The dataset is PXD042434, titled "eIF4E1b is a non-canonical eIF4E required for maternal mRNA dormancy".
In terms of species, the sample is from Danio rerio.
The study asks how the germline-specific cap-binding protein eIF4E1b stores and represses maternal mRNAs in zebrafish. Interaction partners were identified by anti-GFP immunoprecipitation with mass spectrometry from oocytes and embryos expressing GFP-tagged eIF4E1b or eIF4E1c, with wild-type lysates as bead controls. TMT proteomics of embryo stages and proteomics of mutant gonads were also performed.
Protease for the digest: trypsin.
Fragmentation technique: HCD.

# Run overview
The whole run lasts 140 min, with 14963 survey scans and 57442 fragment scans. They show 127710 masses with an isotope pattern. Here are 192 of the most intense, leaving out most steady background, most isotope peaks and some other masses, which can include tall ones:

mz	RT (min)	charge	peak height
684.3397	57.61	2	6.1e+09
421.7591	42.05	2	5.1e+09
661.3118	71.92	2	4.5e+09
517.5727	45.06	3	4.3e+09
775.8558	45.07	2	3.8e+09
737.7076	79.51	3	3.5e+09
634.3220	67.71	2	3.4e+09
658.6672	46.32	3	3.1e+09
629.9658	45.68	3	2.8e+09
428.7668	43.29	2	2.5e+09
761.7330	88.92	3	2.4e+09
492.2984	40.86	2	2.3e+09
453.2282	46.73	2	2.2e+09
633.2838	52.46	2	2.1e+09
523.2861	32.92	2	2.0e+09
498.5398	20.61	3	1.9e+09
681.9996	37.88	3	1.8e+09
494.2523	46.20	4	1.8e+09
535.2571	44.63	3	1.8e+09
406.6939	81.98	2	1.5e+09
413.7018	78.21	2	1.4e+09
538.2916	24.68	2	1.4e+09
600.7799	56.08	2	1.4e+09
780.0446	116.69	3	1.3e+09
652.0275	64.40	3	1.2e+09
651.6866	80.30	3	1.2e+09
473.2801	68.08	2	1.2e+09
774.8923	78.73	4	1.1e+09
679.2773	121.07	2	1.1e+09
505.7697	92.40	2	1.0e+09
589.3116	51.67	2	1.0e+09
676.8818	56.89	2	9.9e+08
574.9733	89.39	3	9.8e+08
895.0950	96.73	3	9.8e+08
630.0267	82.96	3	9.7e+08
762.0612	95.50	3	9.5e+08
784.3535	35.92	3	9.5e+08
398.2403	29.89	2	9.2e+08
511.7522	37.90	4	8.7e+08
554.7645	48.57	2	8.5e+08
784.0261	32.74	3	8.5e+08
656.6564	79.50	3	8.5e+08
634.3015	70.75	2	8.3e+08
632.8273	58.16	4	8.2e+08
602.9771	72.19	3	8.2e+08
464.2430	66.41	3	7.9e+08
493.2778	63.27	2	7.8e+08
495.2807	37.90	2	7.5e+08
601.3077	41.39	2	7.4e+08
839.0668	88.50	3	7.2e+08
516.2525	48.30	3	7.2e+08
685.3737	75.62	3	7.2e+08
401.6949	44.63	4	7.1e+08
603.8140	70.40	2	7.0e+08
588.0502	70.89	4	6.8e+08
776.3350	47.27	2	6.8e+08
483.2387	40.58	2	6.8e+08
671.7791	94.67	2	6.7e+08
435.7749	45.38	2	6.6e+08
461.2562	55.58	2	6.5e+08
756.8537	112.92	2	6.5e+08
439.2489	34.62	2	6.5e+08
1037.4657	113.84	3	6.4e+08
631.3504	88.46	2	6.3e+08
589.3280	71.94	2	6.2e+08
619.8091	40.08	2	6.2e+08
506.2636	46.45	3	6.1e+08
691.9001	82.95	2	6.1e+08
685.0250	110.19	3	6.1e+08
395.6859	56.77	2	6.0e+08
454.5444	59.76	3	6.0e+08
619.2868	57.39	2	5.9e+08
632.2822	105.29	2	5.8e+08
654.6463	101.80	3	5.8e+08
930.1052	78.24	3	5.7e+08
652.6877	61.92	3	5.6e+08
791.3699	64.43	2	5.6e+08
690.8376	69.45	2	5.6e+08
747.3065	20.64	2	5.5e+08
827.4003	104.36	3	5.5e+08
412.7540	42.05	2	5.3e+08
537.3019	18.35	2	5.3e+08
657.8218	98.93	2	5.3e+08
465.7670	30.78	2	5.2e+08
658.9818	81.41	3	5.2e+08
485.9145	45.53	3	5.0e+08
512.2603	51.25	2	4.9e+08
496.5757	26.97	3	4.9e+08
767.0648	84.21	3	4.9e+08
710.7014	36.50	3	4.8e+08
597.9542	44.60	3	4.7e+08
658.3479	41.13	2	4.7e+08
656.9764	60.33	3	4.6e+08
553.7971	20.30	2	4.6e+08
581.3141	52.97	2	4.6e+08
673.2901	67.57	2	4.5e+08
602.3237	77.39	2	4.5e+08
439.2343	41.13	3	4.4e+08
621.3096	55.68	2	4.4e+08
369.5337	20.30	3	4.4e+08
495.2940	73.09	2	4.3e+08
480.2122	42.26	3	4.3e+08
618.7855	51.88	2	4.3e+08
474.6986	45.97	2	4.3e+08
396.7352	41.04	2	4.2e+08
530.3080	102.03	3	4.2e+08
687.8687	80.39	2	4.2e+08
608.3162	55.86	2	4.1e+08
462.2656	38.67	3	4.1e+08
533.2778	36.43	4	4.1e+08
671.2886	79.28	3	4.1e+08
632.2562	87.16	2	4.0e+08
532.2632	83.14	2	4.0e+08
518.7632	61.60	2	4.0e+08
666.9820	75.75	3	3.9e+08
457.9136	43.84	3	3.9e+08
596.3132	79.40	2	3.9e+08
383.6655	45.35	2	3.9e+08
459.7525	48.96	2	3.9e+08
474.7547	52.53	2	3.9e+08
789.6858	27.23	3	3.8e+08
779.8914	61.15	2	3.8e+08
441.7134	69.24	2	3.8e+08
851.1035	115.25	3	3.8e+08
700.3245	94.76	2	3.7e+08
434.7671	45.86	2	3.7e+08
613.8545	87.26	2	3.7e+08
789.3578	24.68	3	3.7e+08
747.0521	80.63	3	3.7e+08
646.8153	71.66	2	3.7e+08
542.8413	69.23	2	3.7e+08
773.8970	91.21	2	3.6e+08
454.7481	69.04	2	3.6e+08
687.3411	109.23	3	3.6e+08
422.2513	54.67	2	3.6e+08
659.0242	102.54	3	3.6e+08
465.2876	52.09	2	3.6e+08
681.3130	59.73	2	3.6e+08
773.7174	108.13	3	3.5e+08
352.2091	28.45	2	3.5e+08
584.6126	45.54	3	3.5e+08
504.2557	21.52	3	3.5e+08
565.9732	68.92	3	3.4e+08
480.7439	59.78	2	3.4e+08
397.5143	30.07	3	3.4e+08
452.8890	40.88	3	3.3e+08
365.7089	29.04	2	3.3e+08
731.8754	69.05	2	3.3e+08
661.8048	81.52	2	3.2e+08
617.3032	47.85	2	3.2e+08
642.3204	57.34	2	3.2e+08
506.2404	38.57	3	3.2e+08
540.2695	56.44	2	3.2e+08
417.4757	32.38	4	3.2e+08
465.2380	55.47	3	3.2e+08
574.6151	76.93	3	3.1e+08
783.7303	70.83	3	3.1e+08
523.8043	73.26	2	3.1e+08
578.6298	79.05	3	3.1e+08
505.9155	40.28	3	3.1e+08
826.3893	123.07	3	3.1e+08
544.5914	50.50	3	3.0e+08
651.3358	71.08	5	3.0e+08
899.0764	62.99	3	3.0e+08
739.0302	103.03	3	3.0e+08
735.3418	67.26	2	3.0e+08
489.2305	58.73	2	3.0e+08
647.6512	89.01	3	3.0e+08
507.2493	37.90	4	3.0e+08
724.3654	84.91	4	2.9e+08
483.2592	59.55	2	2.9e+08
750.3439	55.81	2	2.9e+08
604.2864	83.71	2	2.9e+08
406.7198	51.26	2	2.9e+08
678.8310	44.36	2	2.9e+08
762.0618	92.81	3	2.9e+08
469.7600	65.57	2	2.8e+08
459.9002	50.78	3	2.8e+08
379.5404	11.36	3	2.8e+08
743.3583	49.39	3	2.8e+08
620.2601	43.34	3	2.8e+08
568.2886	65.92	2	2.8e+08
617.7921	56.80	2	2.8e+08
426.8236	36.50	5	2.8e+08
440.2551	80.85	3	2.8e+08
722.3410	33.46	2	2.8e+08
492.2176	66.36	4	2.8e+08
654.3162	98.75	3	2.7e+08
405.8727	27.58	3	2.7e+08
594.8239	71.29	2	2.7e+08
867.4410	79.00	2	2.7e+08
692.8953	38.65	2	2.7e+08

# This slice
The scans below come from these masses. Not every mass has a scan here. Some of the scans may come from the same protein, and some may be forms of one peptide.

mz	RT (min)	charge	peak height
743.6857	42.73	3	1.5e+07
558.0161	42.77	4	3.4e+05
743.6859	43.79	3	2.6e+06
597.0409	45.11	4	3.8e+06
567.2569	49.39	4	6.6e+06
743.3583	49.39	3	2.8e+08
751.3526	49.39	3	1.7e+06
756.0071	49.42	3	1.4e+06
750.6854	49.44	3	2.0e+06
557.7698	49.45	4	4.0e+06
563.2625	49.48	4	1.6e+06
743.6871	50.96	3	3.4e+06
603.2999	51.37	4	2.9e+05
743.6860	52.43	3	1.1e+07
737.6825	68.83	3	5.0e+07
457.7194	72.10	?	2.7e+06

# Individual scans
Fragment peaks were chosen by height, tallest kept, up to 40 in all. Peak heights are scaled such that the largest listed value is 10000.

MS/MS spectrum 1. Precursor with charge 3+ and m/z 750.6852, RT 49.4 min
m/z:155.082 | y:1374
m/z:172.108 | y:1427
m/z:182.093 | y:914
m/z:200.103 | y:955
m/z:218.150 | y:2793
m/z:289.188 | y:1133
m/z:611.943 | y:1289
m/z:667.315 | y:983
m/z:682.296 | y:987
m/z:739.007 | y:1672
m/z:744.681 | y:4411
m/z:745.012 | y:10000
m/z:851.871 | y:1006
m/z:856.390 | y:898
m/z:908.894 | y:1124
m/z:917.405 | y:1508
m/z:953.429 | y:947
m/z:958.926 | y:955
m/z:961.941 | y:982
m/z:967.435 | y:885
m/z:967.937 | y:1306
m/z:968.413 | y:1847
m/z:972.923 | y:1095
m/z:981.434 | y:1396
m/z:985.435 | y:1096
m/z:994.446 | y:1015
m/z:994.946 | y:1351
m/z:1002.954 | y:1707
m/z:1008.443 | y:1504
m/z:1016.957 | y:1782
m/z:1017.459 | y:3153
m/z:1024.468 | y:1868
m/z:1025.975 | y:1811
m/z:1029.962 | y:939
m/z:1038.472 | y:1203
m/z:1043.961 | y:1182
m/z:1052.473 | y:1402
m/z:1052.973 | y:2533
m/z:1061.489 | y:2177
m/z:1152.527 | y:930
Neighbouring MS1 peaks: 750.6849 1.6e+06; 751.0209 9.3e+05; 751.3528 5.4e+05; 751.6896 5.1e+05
Top candidate: QAQQERDELQDEINNQAAK + a sodium ion in place of a proton (+21.982 Da) (site open) 90%
Source protein: Myosin-9 isoform X1 (myh9b, A0AC58J082)
Annotated peaks:
| m/z | ion |
|---|---|
| 745.012 | prec-NH3^3+ |
| 744.681 | prec-H2O^3+ |
| 1017.459 | y17-NH3^2+ |
| 218.150 | y2 |
| 1052.973 | y18-NH3^2+ |
| 1061.489 | y18^2+ |
| 1024.468 | y9 |
| 968.413 | b8-NH3 |
| 1025.975 | y17^2+ |
| 1016.957 | b17^2+ |
| 917.405 | b15^2+ |
| 1008.443 | b17-NH3^2+ |
| 172.108 | a2 |
| 1052.473 | b18^2+ |
| 981.434 | b16^2+ |
| 1043.961 | b18-NH3^2+ |
| 289.188 | y3 |
| 908.894 | b15-NH3^2+ |
| 985.435 | b8 |
| 972.923 | b16-NH3^2+ |
| 851.871 | b14-NH3^2+ |
| 961.941 | y16^2+ |
| 200.103 | b2 |
| 953.429 | y16-NH3^2+ |
| 1152.527 | y10 |
| 182.093 | b2-H2O |
| 856.390 | b7 |

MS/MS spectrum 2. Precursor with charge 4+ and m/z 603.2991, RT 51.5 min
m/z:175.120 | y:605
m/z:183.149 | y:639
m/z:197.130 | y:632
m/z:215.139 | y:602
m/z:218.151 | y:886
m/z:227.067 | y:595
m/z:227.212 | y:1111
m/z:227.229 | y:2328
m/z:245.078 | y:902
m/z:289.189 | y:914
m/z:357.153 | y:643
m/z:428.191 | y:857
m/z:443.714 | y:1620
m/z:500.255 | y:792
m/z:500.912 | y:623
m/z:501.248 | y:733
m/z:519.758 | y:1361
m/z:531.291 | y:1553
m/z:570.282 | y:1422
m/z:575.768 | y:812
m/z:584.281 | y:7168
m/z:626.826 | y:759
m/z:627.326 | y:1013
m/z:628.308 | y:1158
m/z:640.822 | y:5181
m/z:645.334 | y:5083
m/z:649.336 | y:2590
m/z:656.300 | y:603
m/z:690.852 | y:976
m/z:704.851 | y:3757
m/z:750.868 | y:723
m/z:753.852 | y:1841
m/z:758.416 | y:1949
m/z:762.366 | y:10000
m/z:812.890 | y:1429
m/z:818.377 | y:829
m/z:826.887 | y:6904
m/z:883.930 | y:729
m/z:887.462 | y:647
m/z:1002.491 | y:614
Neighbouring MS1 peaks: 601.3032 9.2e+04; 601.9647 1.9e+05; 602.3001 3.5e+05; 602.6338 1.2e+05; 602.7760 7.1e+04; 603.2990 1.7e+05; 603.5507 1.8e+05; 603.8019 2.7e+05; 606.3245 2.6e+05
Top candidate: [+26.0157]-RQAQQERDELQDEINNQAAK 45%
Source protein: Myosin-9 isoform X1 (myh9b, A0AC58J082), if the peptide is right
Annotated peaks:
| m/z | ion |
|---|---|
| 762.366 | b12^2+ |
| 584.281 | b9^2+ |
| 826.887 | b13^2+ |
| 640.822 | b10^2+ |
| 645.334 | y6 |
| 704.851 | b11^2+ |
| 758.416 | y7 |
| 753.852 | b12-NH3^2+ |
| 531.291 | y5 |
| 519.758 | b8^2+ |
| 628.308 | y6-NH3 |
| 289.189 | y3 |
| 245.078 | int(DE) |
| 218.151 | y2 |
| 428.191 | int(NNQA) |
| 818.377 | b13-NH3^2+ |
| 575.768 | b9-NH3^2+ |
| 887.462 | y8 |
| 357.153 | int(NNQ) |
| 1002.491 | y9 |
| 227.067 | int(DE-H2O) |

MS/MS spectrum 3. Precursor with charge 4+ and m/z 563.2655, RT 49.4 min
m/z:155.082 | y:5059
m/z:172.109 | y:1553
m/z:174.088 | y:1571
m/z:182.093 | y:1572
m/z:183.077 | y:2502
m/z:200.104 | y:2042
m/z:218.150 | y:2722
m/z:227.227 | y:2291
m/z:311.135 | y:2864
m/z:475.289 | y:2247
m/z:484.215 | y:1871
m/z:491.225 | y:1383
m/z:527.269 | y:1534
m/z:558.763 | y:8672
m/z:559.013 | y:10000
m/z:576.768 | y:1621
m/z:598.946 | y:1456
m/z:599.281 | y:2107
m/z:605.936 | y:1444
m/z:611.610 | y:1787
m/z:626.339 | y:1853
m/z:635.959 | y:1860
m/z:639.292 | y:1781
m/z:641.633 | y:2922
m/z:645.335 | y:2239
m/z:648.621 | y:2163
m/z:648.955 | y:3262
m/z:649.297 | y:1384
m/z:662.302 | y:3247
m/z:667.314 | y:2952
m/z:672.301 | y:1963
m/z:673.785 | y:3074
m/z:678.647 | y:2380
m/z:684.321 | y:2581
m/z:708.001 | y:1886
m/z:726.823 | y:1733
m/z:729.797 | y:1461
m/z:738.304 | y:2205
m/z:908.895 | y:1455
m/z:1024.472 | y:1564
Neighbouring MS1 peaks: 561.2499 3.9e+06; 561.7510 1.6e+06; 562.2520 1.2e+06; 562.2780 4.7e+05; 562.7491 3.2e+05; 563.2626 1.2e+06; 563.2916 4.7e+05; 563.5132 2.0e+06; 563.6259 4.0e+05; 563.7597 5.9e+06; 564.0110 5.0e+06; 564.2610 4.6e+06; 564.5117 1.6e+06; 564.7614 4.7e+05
Top candidate: QAQQERDELQDEINNQAAK with a sodium ion in place of a proton (+21.982 Da); the site is not settled 40%
Source protein: Myosin-9 isoform X1 (myh9b, A0AC58J082), if the peptide is right
Annotated peaks:
| m/z | ion |
|---|---|
| 559.013 | prec-NH3^4+ |
| 558.763 | prec-H2O^4+ |
| 662.302 | b11-H2O^2+ |
| 641.633 | y16^3+ |
| 311.135 | b3-NH3 |
| 218.150 | y2 |
| 684.321 | y17^3+ |
| 183.077 | b2-NH3 |
| 645.335 | y6 |
| 738.304 | b12-NH3^2+ |
| 599.281 | y15^3+ M+1 |
| 200.104 | b2 |
| 708.001 | y18^3+ |
| 484.215 | b8-H2O^2+ |
| 576.768 | y10^2+ |
| 182.093 | b2-H2O |
| 1024.472 | y9 |
| 172.109 | a2 |
| 598.946 | y15^3+ |
| 908.895 | b15-NH3^2+ |

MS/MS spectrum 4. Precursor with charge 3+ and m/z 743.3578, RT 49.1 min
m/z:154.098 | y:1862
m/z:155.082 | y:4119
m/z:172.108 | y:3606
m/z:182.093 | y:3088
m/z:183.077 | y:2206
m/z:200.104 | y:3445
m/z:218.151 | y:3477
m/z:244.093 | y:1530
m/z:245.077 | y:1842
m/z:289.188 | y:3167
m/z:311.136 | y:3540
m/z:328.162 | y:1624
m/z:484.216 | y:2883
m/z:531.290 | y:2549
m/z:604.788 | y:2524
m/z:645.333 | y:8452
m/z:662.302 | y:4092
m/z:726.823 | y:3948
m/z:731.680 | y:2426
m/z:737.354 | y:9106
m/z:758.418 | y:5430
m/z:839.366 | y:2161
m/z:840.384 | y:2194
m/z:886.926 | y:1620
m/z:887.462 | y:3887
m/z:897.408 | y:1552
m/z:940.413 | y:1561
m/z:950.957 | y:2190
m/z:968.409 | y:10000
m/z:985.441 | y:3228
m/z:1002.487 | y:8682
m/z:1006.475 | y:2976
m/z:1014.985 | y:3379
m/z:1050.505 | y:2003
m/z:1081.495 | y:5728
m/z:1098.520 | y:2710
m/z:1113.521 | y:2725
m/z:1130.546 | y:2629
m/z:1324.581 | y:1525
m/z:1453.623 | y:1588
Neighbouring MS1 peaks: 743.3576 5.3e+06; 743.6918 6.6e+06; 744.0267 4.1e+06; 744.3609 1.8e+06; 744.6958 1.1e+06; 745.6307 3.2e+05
Against scan 1, this peptide measures about 21.98 Da lighter. Recurring here: scan 1's b2, b8, y2 and y3. Shifted by that mass, divided by the ion's charge: that scan's y9 to 1002.487, y10 to 1130.546, y16^2+ to 950.957, y17^2+ to 1014.985, y18^2+ to 1050.505.
Top candidate: QAQQERDELQDEINNQAAK 99%
Source protein: Myosin-9 isoform X1 (myh9b, A0AC58J082)
Annotated peaks:
| m/z | ion |
|---|---|
| 968.409 | b8-NH3 |
| 737.354 | prec-H2O^3+ |
| 1002.487 | y9 |
| 645.333 | y6 |
| 1081.495 | b9-NH3 |
| 758.418 | y7 |
| 662.302 | b11-H2O^2+ |
| 726.823 | b12-H2O^2+ |
| 887.462 | y8 |
| 172.108 | a2 |
| 311.136 | b3-NH3 |
| 218.151 | y2 |
| 200.104 | b2 |
| 1014.985 | y17^2+ |
| 985.441 | b8 |
| 289.188 | y3 |
| 182.093 | b2-H2O |
| 1006.475 | y17-NH3^2+ |
| 484.216 | b8-H2O^2+ |
| 1113.521 | y10-NH3 |
| 1098.520 | b9 |
| 1130.546 | y10 |
| 531.290 | y5 |
| 604.788 | b10-H2O^2+ |
| 183.077 | b2-NH3 |
| 840.384 | b14-H2O^2+ |
| 950.957 | y16^2+ |
| 839.366 | b7-NH3 |
| 1050.505 | y18^2+ |
| 245.077 | int(DE) |
| 328.162 | b3 |
| 886.926 | y15^2+ |
| 1453.623 | b12-NH3 |
| 897.408 | b15-H2O^2+ |
| 244.093 | int(QD) |
| 1324.581 | b11-NH3 |

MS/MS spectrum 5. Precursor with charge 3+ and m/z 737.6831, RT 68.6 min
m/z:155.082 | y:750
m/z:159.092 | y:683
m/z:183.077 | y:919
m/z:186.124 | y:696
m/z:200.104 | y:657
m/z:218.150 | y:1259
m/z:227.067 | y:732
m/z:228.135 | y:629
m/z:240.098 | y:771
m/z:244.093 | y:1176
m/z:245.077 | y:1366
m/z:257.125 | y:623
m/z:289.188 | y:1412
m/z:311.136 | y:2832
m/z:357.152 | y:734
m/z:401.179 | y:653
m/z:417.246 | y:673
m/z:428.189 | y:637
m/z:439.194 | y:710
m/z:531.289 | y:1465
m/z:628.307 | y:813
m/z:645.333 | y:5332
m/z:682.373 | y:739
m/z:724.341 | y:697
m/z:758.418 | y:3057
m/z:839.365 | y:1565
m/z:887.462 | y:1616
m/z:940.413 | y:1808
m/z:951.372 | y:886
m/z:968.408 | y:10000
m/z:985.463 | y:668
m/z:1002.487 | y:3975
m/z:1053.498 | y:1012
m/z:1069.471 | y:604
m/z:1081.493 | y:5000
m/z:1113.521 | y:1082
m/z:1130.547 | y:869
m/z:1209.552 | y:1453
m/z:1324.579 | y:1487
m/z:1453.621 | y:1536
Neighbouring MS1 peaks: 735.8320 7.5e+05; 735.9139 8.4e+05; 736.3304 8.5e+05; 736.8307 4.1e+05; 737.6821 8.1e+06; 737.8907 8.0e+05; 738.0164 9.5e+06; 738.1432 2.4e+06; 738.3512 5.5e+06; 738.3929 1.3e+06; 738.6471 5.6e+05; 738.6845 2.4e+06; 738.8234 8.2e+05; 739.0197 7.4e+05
Compared with scan 4, this peptide measures about 17.02 Da lighter. Shared peaks include scan 4's y2, y3, y5, y6, y7, y8, y9 and y10. Shifted by that mass: scan 4's b2 to 183.077, b3 to 311.136, b8 to 968.408, b9 to 1081.493.
Top candidate: [-17.0265]-QAQQERDELQDEINNQAAK 99%
Source protein: Myosin-9 isoform X1 (myh9b, A0AC58J082)
Annotated peaks:
| m/z | ion |
|---|---|
| 968.408 | b8 |
| 645.333 | y6 |
| 1081.493 | b9 |
| 1002.487 | y9 |
| 758.418 | y7 |
| 311.136 | b3 |
| 940.413 | a8 |
| 887.462 | y8 |
| 839.365 | b7 |
| 1453.621 | b12 |
| 1324.579 | b11 |
| 531.289 | y5 |
| 1209.552 | b10 |
| 289.188 | y3 |
| 245.077 | int(DE) |
| 218.150 | y2 |
| 244.093 | int(QD) |
| 1113.521 | y10-NH3 |
| 1053.498 | a9 |
| 183.077 | b2 |
| 1130.547 | y10 |
| 628.307 | y6-NH3 |
| 155.082 | a2 |
| 357.152 | int(NNQ) |
| 227.067 | int(DE-H2O) |
| 439.194 | b4 |
| 724.341 | b6 |
| 417.246 | y4 |
| 985.463 | y9-NH3 |
| 200.104 | int(AQ) |
| 401.179 | int(ERD) |
| 428.189 | int(NNQA) |
| 228.135 | int(IN) |
| 257.125 | int(QQ) |

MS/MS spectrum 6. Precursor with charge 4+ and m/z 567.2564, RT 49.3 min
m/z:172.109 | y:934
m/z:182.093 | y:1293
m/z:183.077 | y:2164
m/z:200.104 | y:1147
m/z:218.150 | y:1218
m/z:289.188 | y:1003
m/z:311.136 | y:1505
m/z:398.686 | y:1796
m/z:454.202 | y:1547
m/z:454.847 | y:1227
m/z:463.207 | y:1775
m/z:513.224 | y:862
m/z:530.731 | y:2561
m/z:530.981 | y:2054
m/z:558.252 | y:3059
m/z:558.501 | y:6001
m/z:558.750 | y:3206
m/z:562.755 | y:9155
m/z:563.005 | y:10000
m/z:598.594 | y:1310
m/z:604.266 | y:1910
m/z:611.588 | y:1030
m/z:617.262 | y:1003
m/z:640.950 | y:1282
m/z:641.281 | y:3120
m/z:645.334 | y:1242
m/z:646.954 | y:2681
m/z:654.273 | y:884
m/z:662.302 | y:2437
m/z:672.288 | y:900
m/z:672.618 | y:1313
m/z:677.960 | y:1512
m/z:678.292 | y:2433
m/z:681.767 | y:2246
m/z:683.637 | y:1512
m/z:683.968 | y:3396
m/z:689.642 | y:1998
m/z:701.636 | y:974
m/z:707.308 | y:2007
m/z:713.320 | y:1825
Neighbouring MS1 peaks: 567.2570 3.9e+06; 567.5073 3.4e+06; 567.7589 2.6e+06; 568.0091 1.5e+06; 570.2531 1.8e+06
Relative to scan 4, this peptide measures about 37.94 Da heavier. The peaks in common include that scan's b2, y2, y3 and y6.
Top candidate: QAQQERDELQDEINNQAAK with a calcium ion in place of two protons (+37.947 Da); the site is not settled 90%
Source protein: Myosin-9 isoform X1 (myh9b, A0AC58J082)
Annotated peaks:
| m/z | ion |
|---|---|
| 563.005 | prec-NH3^4+ |
| 562.755 | prec-H2O^4+ |
| 646.954 | y16^3+ |
| 662.302 | b11-H2O^2+ |
| 183.077 | b2-NH3 |
| 689.642 | y17^3+ |
| 604.266 | y15^3+ |
| 713.320 | y18^3+ |
| 463.207 | y8^2+ |
| 454.202 | y8-H2O^2+ |
| 311.136 | b3-NH3 |
| 182.093 | b2-H2O |
| 645.334 | y6 |
| 218.150 | y2 |
| 200.104 | b2 |
| 289.188 | y3 |
| 172.109 | a2 |

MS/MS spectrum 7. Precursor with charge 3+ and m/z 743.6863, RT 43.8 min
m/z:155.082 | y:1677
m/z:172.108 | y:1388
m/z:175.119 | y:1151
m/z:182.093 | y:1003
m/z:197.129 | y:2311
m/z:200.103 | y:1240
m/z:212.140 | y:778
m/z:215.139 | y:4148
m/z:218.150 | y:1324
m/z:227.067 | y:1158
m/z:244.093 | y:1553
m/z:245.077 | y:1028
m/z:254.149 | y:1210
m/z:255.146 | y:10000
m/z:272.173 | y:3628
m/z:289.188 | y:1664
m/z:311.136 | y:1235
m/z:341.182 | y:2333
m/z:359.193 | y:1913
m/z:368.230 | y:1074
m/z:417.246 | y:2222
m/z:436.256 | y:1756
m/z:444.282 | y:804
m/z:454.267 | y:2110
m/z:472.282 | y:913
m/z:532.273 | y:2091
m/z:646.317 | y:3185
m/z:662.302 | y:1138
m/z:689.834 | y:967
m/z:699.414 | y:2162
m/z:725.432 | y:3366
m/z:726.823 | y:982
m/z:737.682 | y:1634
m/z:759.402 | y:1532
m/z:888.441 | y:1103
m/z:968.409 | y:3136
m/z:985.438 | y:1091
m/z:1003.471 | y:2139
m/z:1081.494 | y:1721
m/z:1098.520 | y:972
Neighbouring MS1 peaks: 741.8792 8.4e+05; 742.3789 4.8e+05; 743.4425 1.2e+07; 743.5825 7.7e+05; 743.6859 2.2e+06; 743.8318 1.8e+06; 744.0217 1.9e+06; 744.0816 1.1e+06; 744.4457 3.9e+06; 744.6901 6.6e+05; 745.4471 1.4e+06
Against scan 4, this peptide measures about 0.99 Da heavier. Recurring here: that scan's b2, b8, b9, y2 and y3. Moved by the same mass: that scan's y5 to 532.273, y6 to 646.317, y7 to 759.402, y8 to 888.441, y9 to 1003.471.
Top candidate: QAQQERDELQDEINN[+0.9840]QAAK 90%; alternatively QAQQERDELQDEINNQ[+0.9840]AAK 5%
Source protein: Myosin-9 isoform X1 (myh9b, A0AC58J082)
Annotated peaks for the leading candidate:
| m/z | ion |
|---|---|
| 646.317 | y6 |
| 968.409 | b8-NH3 |
| 417.246 | y4 |
| 1003.471 | y9 |
| 532.273 | y5 |
| 1081.494 | b9-NH3 |
| 289.188 | y3 |
| 737.682 | prec-H2O^3+ |
| 244.093 | int(QD) |
| 759.402 | y7 |
| 172.108 | a2 |
| 218.150 | y2 |
| 200.103 | b2 |
| 311.136 | b3-NH3 |
| 227.067 | int(DE-H2O) |
| 662.302 | b11-H2O^2+ |
| 888.441 | y8 |
| 985.438 | b8 |
| 245.077 | int(DE) |
| 182.093 | b2-H2O |
| 726.823 | b12-H2O^2+ |
| 1098.520 | b9 |

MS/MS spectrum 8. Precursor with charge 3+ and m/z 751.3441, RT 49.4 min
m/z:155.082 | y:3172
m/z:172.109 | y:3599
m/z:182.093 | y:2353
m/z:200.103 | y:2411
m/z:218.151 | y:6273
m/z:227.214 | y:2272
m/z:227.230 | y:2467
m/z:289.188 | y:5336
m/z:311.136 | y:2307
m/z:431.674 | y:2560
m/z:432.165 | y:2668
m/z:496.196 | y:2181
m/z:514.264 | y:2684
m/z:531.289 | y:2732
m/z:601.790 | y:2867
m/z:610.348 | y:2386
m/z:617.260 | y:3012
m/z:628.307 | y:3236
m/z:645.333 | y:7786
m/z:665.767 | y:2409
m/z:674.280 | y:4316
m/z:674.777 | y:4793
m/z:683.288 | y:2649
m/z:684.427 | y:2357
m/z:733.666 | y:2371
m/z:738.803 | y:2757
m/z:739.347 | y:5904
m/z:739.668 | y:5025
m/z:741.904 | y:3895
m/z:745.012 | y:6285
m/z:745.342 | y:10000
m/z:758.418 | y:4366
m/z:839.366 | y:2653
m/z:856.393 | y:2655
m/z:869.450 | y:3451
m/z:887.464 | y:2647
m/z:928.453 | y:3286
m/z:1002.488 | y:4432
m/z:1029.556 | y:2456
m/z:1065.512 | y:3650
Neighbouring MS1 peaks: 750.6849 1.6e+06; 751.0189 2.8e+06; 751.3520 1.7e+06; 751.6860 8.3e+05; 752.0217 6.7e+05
Compared with scan 4, the neutral mass is about 23.96 Da heavier. The peaks in common include scan 4's b2, y2, y3, y5, y6, y7, y8 and y9.
Top candidate: QAQQERDELQDEINNQAAK + an aluminium ion in place of three protons (+23.958 Da) (site open) 90%
Source protein: Myosin-9 isoform X1 (myh9b, A0AC58J082)
Annotated peaks:
| m/z | ion |
|---|---|
| 745.342 | prec-H2O^3+ |
| 645.333 | y6 |
| 218.151 | y2 |
| 289.188 | y3 |
| 674.777 | b11-NH3^2+ |
| 1002.488 | y9 |
| 758.418 | y7 |
| 674.280 | b11-H2O^2+ |
| 172.109 | a2 |
| 869.450 | y8-H2O |
| 628.307 | y6-NH3 |
| 617.260 | b10-NH3^2+ |
| 738.803 | b12-H2O^2+ |
| 531.289 | y5 |
| 514.264 | y5-NH3 |
| 856.393 | b7 |
| 839.366 | b7-NH3 |
| 683.288 | b11^2+ |
| 887.464 | y8 |
| 200.103 | b2 |
| 182.093 | b2-H2O |
| 311.136 | b3-NH3 |
| 496.196 | b8-H2O^2+ |

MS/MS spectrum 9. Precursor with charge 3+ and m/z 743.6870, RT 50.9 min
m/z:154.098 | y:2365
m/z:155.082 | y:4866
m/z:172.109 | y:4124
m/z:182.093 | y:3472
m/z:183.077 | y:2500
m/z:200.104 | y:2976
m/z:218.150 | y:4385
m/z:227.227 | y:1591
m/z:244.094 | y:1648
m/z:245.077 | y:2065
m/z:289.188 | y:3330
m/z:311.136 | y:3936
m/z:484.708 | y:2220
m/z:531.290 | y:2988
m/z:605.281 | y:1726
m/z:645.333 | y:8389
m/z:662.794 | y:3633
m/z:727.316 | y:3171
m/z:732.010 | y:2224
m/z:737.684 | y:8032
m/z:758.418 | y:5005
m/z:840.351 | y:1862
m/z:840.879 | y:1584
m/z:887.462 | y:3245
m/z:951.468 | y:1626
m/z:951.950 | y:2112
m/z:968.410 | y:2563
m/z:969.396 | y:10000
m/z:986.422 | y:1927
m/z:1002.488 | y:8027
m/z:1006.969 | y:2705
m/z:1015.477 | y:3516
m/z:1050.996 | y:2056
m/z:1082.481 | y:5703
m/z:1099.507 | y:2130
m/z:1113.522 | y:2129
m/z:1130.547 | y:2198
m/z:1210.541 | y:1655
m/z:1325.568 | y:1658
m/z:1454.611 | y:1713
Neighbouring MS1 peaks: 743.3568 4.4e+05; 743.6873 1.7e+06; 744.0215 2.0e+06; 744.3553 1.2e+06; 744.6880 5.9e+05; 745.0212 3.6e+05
Same precursor as scan 7, but 7 min later. A modification may sit on another residue here, which would move the fragments between the two sites. The peaks in common include that scan's b2, y2 and y3.
Top candidate: QAQ[+0.9840]QERDELQDEINNQAAK 50%; alternatively QAQQ[+0.9840]ERDELQDEINNQAAK 45%
Source protein: Myosin-9 isoform X1 (myh9b, A0AC58J082)
Annotated peaks for the leading candidate:
| m/z | ion |
|---|---|
| 969.396 | b8-NH3 |
| 645.333 | y6 |
| 737.684 | prec-H2O^3+ |
| 1002.488 | y9 |
| 1082.481 | b9-NH3 |
| 758.418 | y7 |
| 218.150 | y2 |
| 172.109 | a2 |
| 311.136 | b3-H2O |
| 662.794 | b11-H2O^2+ |
| 1015.477 | y17^2+ |
| 182.093 | b2-H2O |
| 289.188 | y3 |
| 887.462 | y8 |
| 727.316 | b12-H2O^2+ |
| 531.290 | y5 |
| 200.104 | b2 |
| 1006.969 | y17-NH3^2+ |
| 968.410 | b8-H2O |
| 183.077 | b2-NH3 |
| 484.708 | b8-H2O^2+ |
| 1130.547 | y10 |
| 1099.507 | b9 |
| 1113.522 | y10-NH3 |
| 245.077 | int(DE) |
| 1050.996 | y18^2+ |
| 986.422 | b8 |
| 840.351 | b7-NH3 |
| 605.281 | b10-H2O^2+ |
| 1454.611 | b12-NH3 |
| 1325.568 | b11-NH3 |
| 1210.541 | b10-NH3 |
| 244.094 | int(QD) |
| 840.879 | b14-H2O^2+ |

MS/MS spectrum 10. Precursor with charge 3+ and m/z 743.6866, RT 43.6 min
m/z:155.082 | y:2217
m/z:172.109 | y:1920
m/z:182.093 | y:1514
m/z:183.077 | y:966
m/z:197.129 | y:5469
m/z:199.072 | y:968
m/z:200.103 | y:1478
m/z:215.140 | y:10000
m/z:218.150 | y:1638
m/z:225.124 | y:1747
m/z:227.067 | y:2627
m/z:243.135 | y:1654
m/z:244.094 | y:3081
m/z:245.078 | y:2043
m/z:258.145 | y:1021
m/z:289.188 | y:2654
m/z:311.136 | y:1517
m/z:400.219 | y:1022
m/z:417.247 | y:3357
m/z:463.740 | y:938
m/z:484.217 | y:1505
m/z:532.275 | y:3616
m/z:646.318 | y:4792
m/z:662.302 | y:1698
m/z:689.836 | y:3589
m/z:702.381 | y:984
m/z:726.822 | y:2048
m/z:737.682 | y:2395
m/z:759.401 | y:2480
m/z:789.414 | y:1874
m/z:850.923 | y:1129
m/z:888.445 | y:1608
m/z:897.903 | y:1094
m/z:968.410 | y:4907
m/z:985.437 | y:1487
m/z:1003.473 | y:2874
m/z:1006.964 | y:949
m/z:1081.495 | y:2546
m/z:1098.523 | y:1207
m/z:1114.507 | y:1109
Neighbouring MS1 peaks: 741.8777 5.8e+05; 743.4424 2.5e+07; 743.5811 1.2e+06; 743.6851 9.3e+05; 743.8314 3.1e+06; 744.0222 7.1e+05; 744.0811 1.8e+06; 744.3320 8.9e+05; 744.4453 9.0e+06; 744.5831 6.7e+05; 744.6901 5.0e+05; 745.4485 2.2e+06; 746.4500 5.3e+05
The same precursor as scan 7 and at about the same time. The peaks in common include scan 7's y2, y3, y4, y5, y6, y7, y8 and y9.
Top candidate: QAQQERDELQDEINN[+0.9840]QAAK 95%
Source protein: Myosin-9 isoform X1 (myh9b, A0AC58J082)
Annotated peaks:
| m/z | ion |
|---|---|
| 215.140 | int(EL-CO) |
| 968.410 | b8-NH3 |
| 646.318 | y6 |
| 532.275 | y5 |
| 417.247 | y4 |
| 244.094 | int(QD) |
| 1003.473 | y9 |
| 289.188 | y3 |
| 227.067 | int(DE-H2O) |
| 1081.495 | b9-NH3 |
| 759.401 | y7 |
| 737.682 | prec-H2O^3+ |
| 726.822 | b12-H2O^2+ |
| 245.078 | int(DE) |
| 172.109 | a2 |
| 225.124 | int(EL-H2O) |
| 662.302 | b11-H2O^2+ |
| 243.135 | int(EL) |
| 218.150 | y2 |
| 888.445 | y8 |
| 311.136 | b3-NH3 |
| 182.093 | b2-H2O |
| 484.217 | b8-H2O^2+ |
| 985.437 | b8 |
| 200.103 | b2 |
| 1098.523 | b9 |
| 1114.507 | y10-NH3 |
| 897.903 | b15-H2O^2+ |
| 400.219 | y4-NH3 |
| 183.077 | b2-NH3 |
| 1006.964 | y17-NH3^2+ |

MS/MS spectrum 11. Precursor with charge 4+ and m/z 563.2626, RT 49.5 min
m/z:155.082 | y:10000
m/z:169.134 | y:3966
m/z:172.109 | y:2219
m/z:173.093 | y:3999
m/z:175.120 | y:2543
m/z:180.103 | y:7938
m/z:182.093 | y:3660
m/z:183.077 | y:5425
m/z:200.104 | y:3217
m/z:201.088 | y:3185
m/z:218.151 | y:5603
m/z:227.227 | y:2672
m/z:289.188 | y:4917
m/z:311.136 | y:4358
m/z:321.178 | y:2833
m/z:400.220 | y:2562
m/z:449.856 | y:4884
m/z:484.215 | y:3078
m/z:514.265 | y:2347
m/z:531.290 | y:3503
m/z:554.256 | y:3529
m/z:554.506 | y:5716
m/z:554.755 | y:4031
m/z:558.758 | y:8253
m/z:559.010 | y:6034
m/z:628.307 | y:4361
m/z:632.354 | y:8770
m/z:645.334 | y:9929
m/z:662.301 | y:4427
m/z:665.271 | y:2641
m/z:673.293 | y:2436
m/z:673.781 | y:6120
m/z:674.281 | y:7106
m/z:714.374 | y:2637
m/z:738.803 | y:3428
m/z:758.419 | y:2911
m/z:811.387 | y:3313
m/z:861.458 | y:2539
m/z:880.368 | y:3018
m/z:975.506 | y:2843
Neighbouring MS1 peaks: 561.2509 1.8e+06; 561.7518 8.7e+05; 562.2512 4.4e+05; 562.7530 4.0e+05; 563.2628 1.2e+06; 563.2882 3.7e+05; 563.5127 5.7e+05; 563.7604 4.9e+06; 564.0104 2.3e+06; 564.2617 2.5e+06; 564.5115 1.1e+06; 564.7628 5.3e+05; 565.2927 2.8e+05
Top candidate: QAQQERDELQDEINNQAAK plus a sodium ion in place of a proton (+21.982 Da), site not determined 40%
Source protein: Myosin-9 isoform X1 (myh9b, A0AC58J082), if the peptide is right
Annotated peaks:
| m/z | ion |
|---|---|
| 645.334 | y6 |
| 674.281 | b11-NH3^2+ M+1 |
| 673.781 | b11-NH3^2+ |
| 559.010 | prec-NH3^4+ |
| 218.151 | y2 |
| 183.077 | b2-NH3 |
| 289.188 | y3 |
| 628.307 | y6-NH3 |
| 311.136 | b3-NH3 |
| 182.093 | b2-H2O |
| 531.290 | y5 |
| 200.104 | b2 |
| 758.419 | y7 |
| 400.220 | y4-NH3 |
| 673.293 | b11-H2O^2+ |
| 514.265 | y5-NH3 |
| 172.109 | a2 |

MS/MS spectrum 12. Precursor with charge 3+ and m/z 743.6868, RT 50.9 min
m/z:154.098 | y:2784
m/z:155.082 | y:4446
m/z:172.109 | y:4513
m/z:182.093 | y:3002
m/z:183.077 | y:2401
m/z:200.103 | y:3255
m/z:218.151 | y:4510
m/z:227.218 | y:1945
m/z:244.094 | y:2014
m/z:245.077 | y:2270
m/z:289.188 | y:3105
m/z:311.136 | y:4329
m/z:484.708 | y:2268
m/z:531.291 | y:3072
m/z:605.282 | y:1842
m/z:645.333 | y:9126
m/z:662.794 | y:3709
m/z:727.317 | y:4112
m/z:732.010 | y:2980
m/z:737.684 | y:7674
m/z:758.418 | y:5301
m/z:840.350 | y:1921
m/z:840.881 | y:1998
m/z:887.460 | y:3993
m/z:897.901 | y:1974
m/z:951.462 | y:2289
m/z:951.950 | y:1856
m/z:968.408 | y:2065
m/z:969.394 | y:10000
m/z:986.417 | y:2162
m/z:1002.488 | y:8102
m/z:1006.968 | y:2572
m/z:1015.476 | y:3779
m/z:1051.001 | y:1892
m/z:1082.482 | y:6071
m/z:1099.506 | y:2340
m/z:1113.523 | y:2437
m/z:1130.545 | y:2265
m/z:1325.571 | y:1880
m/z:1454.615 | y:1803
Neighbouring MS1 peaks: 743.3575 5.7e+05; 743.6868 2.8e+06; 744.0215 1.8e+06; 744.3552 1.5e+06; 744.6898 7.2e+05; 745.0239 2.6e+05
The same precursor as scan 10, but 7 min later. A modification may sit on another residue here, which would move the fragments between the two sites. Recurring here: scan 10's b2, y2 and y3.
Top candidate: QAQQ[+0.9840]ERDELQDEINNQAAK 75%; alternatively QAQ[+0.9840]QERDELQDEINNQAAK 20%
Source protein: Myosin-9 isoform X1 (myh9b, A0AC58J082)
Annotated peaks for the leading candidate:
| m/z | ion |
|---|---|
| 969.394 | b8-NH3 |
| 645.333 | y6 |
| 1002.488 | y9 |
| 737.684 | prec-H2O^3+ |
| 1082.482 | b9-NH3 |
| 758.418 | y7 |
| 172.109 | a2 |
| 218.151 | y2 |
| 311.136 | b3-NH3 |
| 727.317 | b12-H2O^2+ |
| 887.460 | y8 |
| 1015.476 | y17^2+ |
| 662.794 | b11-H2O^2+ |
| 200.103 | b2 |
| 289.188 | y3 |
| 531.291 | y5 |
| 182.093 | b2-H2O |
| 1006.968 | y17-NH3^2+ |
| 1113.523 | y10-NH3 |
| 183.077 | b2-NH3 |
| 1099.506 | b9 |
| 245.077 | int(DE) |
| 484.708 | b8-H2O^2+ |
| 1130.545 | y10 |
| 986.417 | b8 |
| 968.408 | b8-H2O |
| 244.094 | int(QD) |
| 840.881 | b14-H2O^2+ |
| 897.901 | b15-H2O^2+ |
| 840.350 | b7-NH3 |
| 1051.001 | y18^2+ |
| 1325.571 | b11-NH3 |
| 605.282 | b10-H2O^2+ |
| 1454.615 | b12-NH3 |

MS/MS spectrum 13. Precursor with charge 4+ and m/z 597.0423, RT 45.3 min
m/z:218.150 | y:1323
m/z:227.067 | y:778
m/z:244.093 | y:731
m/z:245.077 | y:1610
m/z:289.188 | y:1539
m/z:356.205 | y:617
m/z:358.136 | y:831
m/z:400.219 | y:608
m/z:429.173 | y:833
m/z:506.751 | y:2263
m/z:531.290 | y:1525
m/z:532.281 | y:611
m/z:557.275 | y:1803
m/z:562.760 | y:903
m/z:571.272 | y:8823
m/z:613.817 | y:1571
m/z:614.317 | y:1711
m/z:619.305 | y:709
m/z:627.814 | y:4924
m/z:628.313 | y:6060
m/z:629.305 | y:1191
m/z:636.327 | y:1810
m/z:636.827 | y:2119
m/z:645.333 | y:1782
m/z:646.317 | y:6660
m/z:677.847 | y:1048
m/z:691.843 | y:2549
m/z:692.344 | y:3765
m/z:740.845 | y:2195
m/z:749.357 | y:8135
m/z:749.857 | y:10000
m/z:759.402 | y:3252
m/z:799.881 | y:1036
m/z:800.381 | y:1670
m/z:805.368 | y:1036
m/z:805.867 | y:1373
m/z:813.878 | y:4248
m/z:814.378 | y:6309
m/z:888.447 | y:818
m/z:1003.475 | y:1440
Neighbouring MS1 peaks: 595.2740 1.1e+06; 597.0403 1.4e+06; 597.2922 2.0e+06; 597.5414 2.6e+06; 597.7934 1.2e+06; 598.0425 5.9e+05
Relative to scan 10, this peptide measures about 156.10 Da heavier. Shared peaks include that scan's y2, y3, y6, y7, y8 and y9. Shifted by that mass: scan 10's b2 to 356.205 (b3 here).
Top candidate: RQAQQERDELQDEIN[+0.9840]NQAAK 80%; alternatively RQAQQERDELQDEINN[+0.9840]QAAK 10%; alternatively RQAQQERDELQDEINNQ[+0.9840]AAK 5%
Source protein: Myosin-9 isoform X1 (myh9b, A0AC58J082)
Annotated peaks for the leading candidate:
| m/z | ion |
|---|---|
| 749.857 | b12^2+ M+1 |
| 571.272 | b9^2+ |
| 749.357 | b12^2+ |
| 646.317 | y6 |
| 814.378 | y14-NH3^2+ |
| 628.313 | b10^2+ M+1 |
| 627.814 | b10^2+ |
| 813.878 | b13^2+ |
| 692.344 | b11^2+ M+1 |
| 759.402 | y7 |
| 691.843 | b11^2+ |
| 506.751 | b8^2+ |
| 740.845 | b12-NH3^2+ |
| 245.077 | int(DE) |
| 289.188 | y3 |
| 531.290 | y5 |
| 1003.475 | y9 |
| 805.867 | b13-NH3^2+ M+1 |
| 218.150 | y2 |
| 805.368 | b13-NH3^2+ |
| 562.760 | b9-NH3^2+ |
| 429.173 | int(N[+0.9840]NQA) |
| 358.136 | int(N[+0.9840]NQ) |
| 888.447 | y8 |
| 227.067 | int(DE-H2O) |
| 244.093 | int(QD) |
| 619.305 | b10-NH3^2+ |
| 356.205 | b3 |
| 400.219 | y4-NH3 |

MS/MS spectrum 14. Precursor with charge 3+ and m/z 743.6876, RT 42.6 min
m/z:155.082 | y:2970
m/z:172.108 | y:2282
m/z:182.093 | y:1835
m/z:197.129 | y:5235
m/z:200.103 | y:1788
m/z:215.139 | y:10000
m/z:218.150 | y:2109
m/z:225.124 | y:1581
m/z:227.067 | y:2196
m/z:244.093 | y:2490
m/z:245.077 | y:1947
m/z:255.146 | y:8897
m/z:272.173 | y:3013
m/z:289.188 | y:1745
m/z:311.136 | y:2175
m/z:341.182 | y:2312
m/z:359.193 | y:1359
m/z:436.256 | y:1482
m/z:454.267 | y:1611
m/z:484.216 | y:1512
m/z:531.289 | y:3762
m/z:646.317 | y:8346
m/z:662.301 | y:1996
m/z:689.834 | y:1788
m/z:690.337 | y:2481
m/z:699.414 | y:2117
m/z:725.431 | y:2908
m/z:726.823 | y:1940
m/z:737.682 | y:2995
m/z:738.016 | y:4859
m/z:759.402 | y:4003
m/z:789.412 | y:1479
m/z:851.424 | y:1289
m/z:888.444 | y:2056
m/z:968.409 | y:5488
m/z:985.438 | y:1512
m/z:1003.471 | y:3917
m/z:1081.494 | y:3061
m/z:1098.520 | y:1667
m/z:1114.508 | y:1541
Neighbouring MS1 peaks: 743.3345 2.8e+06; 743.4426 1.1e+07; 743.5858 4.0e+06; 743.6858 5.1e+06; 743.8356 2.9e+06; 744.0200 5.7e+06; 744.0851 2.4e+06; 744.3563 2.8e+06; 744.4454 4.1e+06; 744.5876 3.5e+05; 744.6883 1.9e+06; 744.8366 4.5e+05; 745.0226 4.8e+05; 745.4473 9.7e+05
Same precursor as scan 10. A modification may sit on another residue here, which would move the fragments between the two sites. Shared peaks include that scan's b8, b9, y2, y3, y6, y7, y8 and y9.
Top candidate: QAQQERDELQDEIN[+0.9840]NQAAK 95%
Source protein: Myosin-9 isoform X1 (myh9b, A0AC58J082)
Annotated peaks:
| m/z | ion |
|---|---|
| 646.317 | y6 |
| 968.409 | b8-NH3 |
| 738.016 | prec-NH3^3+ |
| 759.402 | y7 |
| 1003.471 | y9 |
| 531.289 | y5 |
| 1081.494 | b9-NH3 |
| 737.682 | prec-H2O^3+ |
| 244.093 | int(QD) |
| 172.108 | a2 |
| 227.067 | int(DE-H2O) |
| 311.136 | b3-NH3 |
| 218.150 | y2 |
| 888.444 | y8 |
| 662.301 | b11-H2O^2+ |
| 245.077 | int(DE) |
| 726.823 | b12-H2O^2+ |
| 182.093 | b2-H2O |
| 200.103 | b2 |
| 289.188 | y3 |
| 1098.520 | b9 |
| 1114.508 | y10-NH3 |
| 484.216 | b8-H2O^2+ |
| 985.438 | b8 |

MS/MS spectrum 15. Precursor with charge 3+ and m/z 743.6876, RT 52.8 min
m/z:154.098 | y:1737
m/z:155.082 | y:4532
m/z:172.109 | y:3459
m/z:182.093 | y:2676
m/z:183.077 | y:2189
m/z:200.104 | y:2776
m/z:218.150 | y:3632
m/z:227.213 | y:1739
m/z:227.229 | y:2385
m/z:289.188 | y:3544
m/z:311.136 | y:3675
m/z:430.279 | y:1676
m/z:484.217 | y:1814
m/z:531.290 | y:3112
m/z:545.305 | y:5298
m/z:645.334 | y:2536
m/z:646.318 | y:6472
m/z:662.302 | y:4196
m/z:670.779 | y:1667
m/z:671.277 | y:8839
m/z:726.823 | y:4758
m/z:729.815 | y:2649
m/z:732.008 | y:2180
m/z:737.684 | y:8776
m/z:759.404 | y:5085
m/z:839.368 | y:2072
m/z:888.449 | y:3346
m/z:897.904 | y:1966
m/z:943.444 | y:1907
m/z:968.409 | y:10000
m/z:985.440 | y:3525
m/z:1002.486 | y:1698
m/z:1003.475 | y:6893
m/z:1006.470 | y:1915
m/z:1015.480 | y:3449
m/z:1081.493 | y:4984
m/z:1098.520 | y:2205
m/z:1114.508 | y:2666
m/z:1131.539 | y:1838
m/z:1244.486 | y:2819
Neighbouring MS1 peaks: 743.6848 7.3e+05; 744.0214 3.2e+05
The same precursor as scan 14, but 10 min later. The peaks in common include that scan's b9, y2, y3, y5, y6, y7, y8 and y9.
Top candidate: QAQQERDELQDEIN[+0.9840]NQAAK 90%
Source protein: Myosin-9 isoform X1 (myh9b, A0AC58J082)
Annotated peaks:
| m/z | ion |
|---|---|
| 968.409 | b8-NH3 |
| 737.684 | prec-H2O^3+ |
| 1003.475 | y9 |
| 646.318 | y6 |
| 759.404 | y7 |
| 1081.493 | b9-NH3 |
| 726.823 | b12-H2O^2+ |
| 662.302 | b11-H2O^2+ |
| 311.136 | b3-NH3 |
| 218.150 | y2 |
| 289.188 | y3 |
| 985.440 | b8 |
| 172.109 | a2 |
| 1015.480 | y17^2+ |
| 888.449 | y8 |
| 531.290 | y5 |
| 200.104 | b2 |
| 182.093 | b2-H2O |
| 1114.508 | y10-NH3 |
| 1098.520 | b9 |
| 183.077 | b2-NH3 |
| 839.368 | b7-NH3 |
| 897.904 | b15-H2O^2+ |
| 1006.470 | b17^2+ |
| 1131.539 | y10 |
| 484.217 | b8-H2O^2+ |

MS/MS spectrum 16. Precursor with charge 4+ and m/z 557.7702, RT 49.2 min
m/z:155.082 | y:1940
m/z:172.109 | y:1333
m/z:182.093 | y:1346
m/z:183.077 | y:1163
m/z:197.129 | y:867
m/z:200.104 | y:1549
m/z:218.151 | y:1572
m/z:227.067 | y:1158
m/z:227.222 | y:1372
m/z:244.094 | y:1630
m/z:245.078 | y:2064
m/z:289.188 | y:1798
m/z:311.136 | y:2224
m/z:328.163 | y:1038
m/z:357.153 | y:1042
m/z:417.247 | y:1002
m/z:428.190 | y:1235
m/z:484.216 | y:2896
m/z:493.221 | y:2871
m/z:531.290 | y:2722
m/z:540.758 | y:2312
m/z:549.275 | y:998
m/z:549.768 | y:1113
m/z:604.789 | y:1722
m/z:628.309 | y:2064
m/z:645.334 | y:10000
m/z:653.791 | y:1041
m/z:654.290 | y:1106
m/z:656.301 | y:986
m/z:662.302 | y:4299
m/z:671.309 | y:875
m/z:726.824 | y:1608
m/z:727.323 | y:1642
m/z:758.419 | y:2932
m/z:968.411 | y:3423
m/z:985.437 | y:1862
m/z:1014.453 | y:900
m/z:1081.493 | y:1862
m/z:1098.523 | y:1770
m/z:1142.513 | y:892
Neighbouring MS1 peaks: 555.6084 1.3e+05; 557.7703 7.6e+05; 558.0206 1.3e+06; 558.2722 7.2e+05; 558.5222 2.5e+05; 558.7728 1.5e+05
The same neutral mass as scan 4, at another charge and at about the same time. Recurring here: that scan's b3, b8, b9, y2, y3, y5, y6 and y7.
Top candidate: QAQQERDELQDEINNQAAK 99%
Source protein: Myosin-9 isoform X1 (myh9b, A0AC58J082)
Annotated peaks:
| m/z | ion |
|---|---|
| 645.334 | y6 |
| 662.302 | b11-H2O^2+ |
| 968.411 | b8-NH3 |
| 758.419 | y7 |
| 484.216 | b8-H2O^2+ |
| 493.221 | b8^2+ |
| 531.290 | y5 |
| 540.758 | b9-H2O^2+ |
| 311.136 | b3-NH3 |
| 245.078 | int(DE) |
| 628.309 | y6-NH3 |
| 985.437 | b8 |
| 1081.493 | b9-NH3 |
| 289.188 | y3 |
| 1098.523 | b9 |
| 604.789 | b10-H2O^2+ |
| 727.323 | b12-H2O^2+ M+1 |
| 244.094 | int(QD) |
| 726.824 | b12-H2O^2+ |
| 218.151 | y2 |
| 200.104 | b2 |
| 182.093 | b2-H2O |
| 172.109 | a2 |
| 428.190 | int(NNQA) |
| 183.077 | b2-NH3 |
| 227.067 | int(DE-H2O) |
| 549.768 | b9^2+ |
| 357.153 | int(NNQ) |
| 328.163 | b3 |
| 417.247 | y4 |
| 671.309 | b11^2+ |

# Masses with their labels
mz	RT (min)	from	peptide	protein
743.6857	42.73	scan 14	QAQQERDELQDEIN[+0.9840]NQAAK	myh9b
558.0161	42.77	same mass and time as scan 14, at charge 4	QAQQERDELQDEIN[+0.9840]NQAAK	myh9b
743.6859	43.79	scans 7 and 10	QAQQERDELQDEINN[+0.9840]QAAK	myh9b
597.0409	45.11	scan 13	RQAQQERDELQDEIN[+0.9840]NQAAK (site uncertain)	myh9b
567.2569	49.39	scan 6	QAQQERDELQDEINNQAAK and a calcium ion in place of two protons (+37.947 Da), position not fixed by the fragments	myh9b
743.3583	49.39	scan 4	QAQQERDELQDEINNQAAK	myh9b
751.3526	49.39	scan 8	QAQQERDELQDEINNQAAK and an aluminium ion in place of three protons (+23.958 Da), position not fixed by the fragments	myh9b
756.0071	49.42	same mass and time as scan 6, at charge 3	QAQQERDELQDEINNQAAK plus a calcium ion in place of two protons (+37.947 Da), site not determined	myh9b
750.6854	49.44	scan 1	QAQQERDELQDEINNQAAK plus a sodium ion in place of a proton (+21.982 Da), site not determined	myh9b
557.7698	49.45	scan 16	QAQQERDELQDEINNQAAK	myh9b
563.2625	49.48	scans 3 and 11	QAQQERDELQDEINNQAAK with a sodium ion in place of a proton (+21.982 Da) (unlocalised) (only a guess)	myh9b, if the peptide is right
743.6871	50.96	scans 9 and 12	QAQQ[+0.9840]ERDELQDEINNQAAK (site uncertain)	myh9b
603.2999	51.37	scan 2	[+26.0157]-RQAQQERDELQDEINNQAAK (only a guess)	myh9b, if the peptide is right
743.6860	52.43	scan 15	QAQQERDELQDEIN[+0.9840]NQAAK	myh9b
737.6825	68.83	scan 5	[-17.0265]-QAQQERDELQDEINNQAAK	myh9b
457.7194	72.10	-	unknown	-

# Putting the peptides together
- Scans 1, 4, 5, 6, 7, 8, 9, 10, 12, 13, 14, 15 and 16: 2 peptides of Myosin-9 isoform X1 (myh9b, A0AC58J082). These scans cover residues 1700-1719 of its 1960 residues. Scans 2, 3 and 11 may belong here too.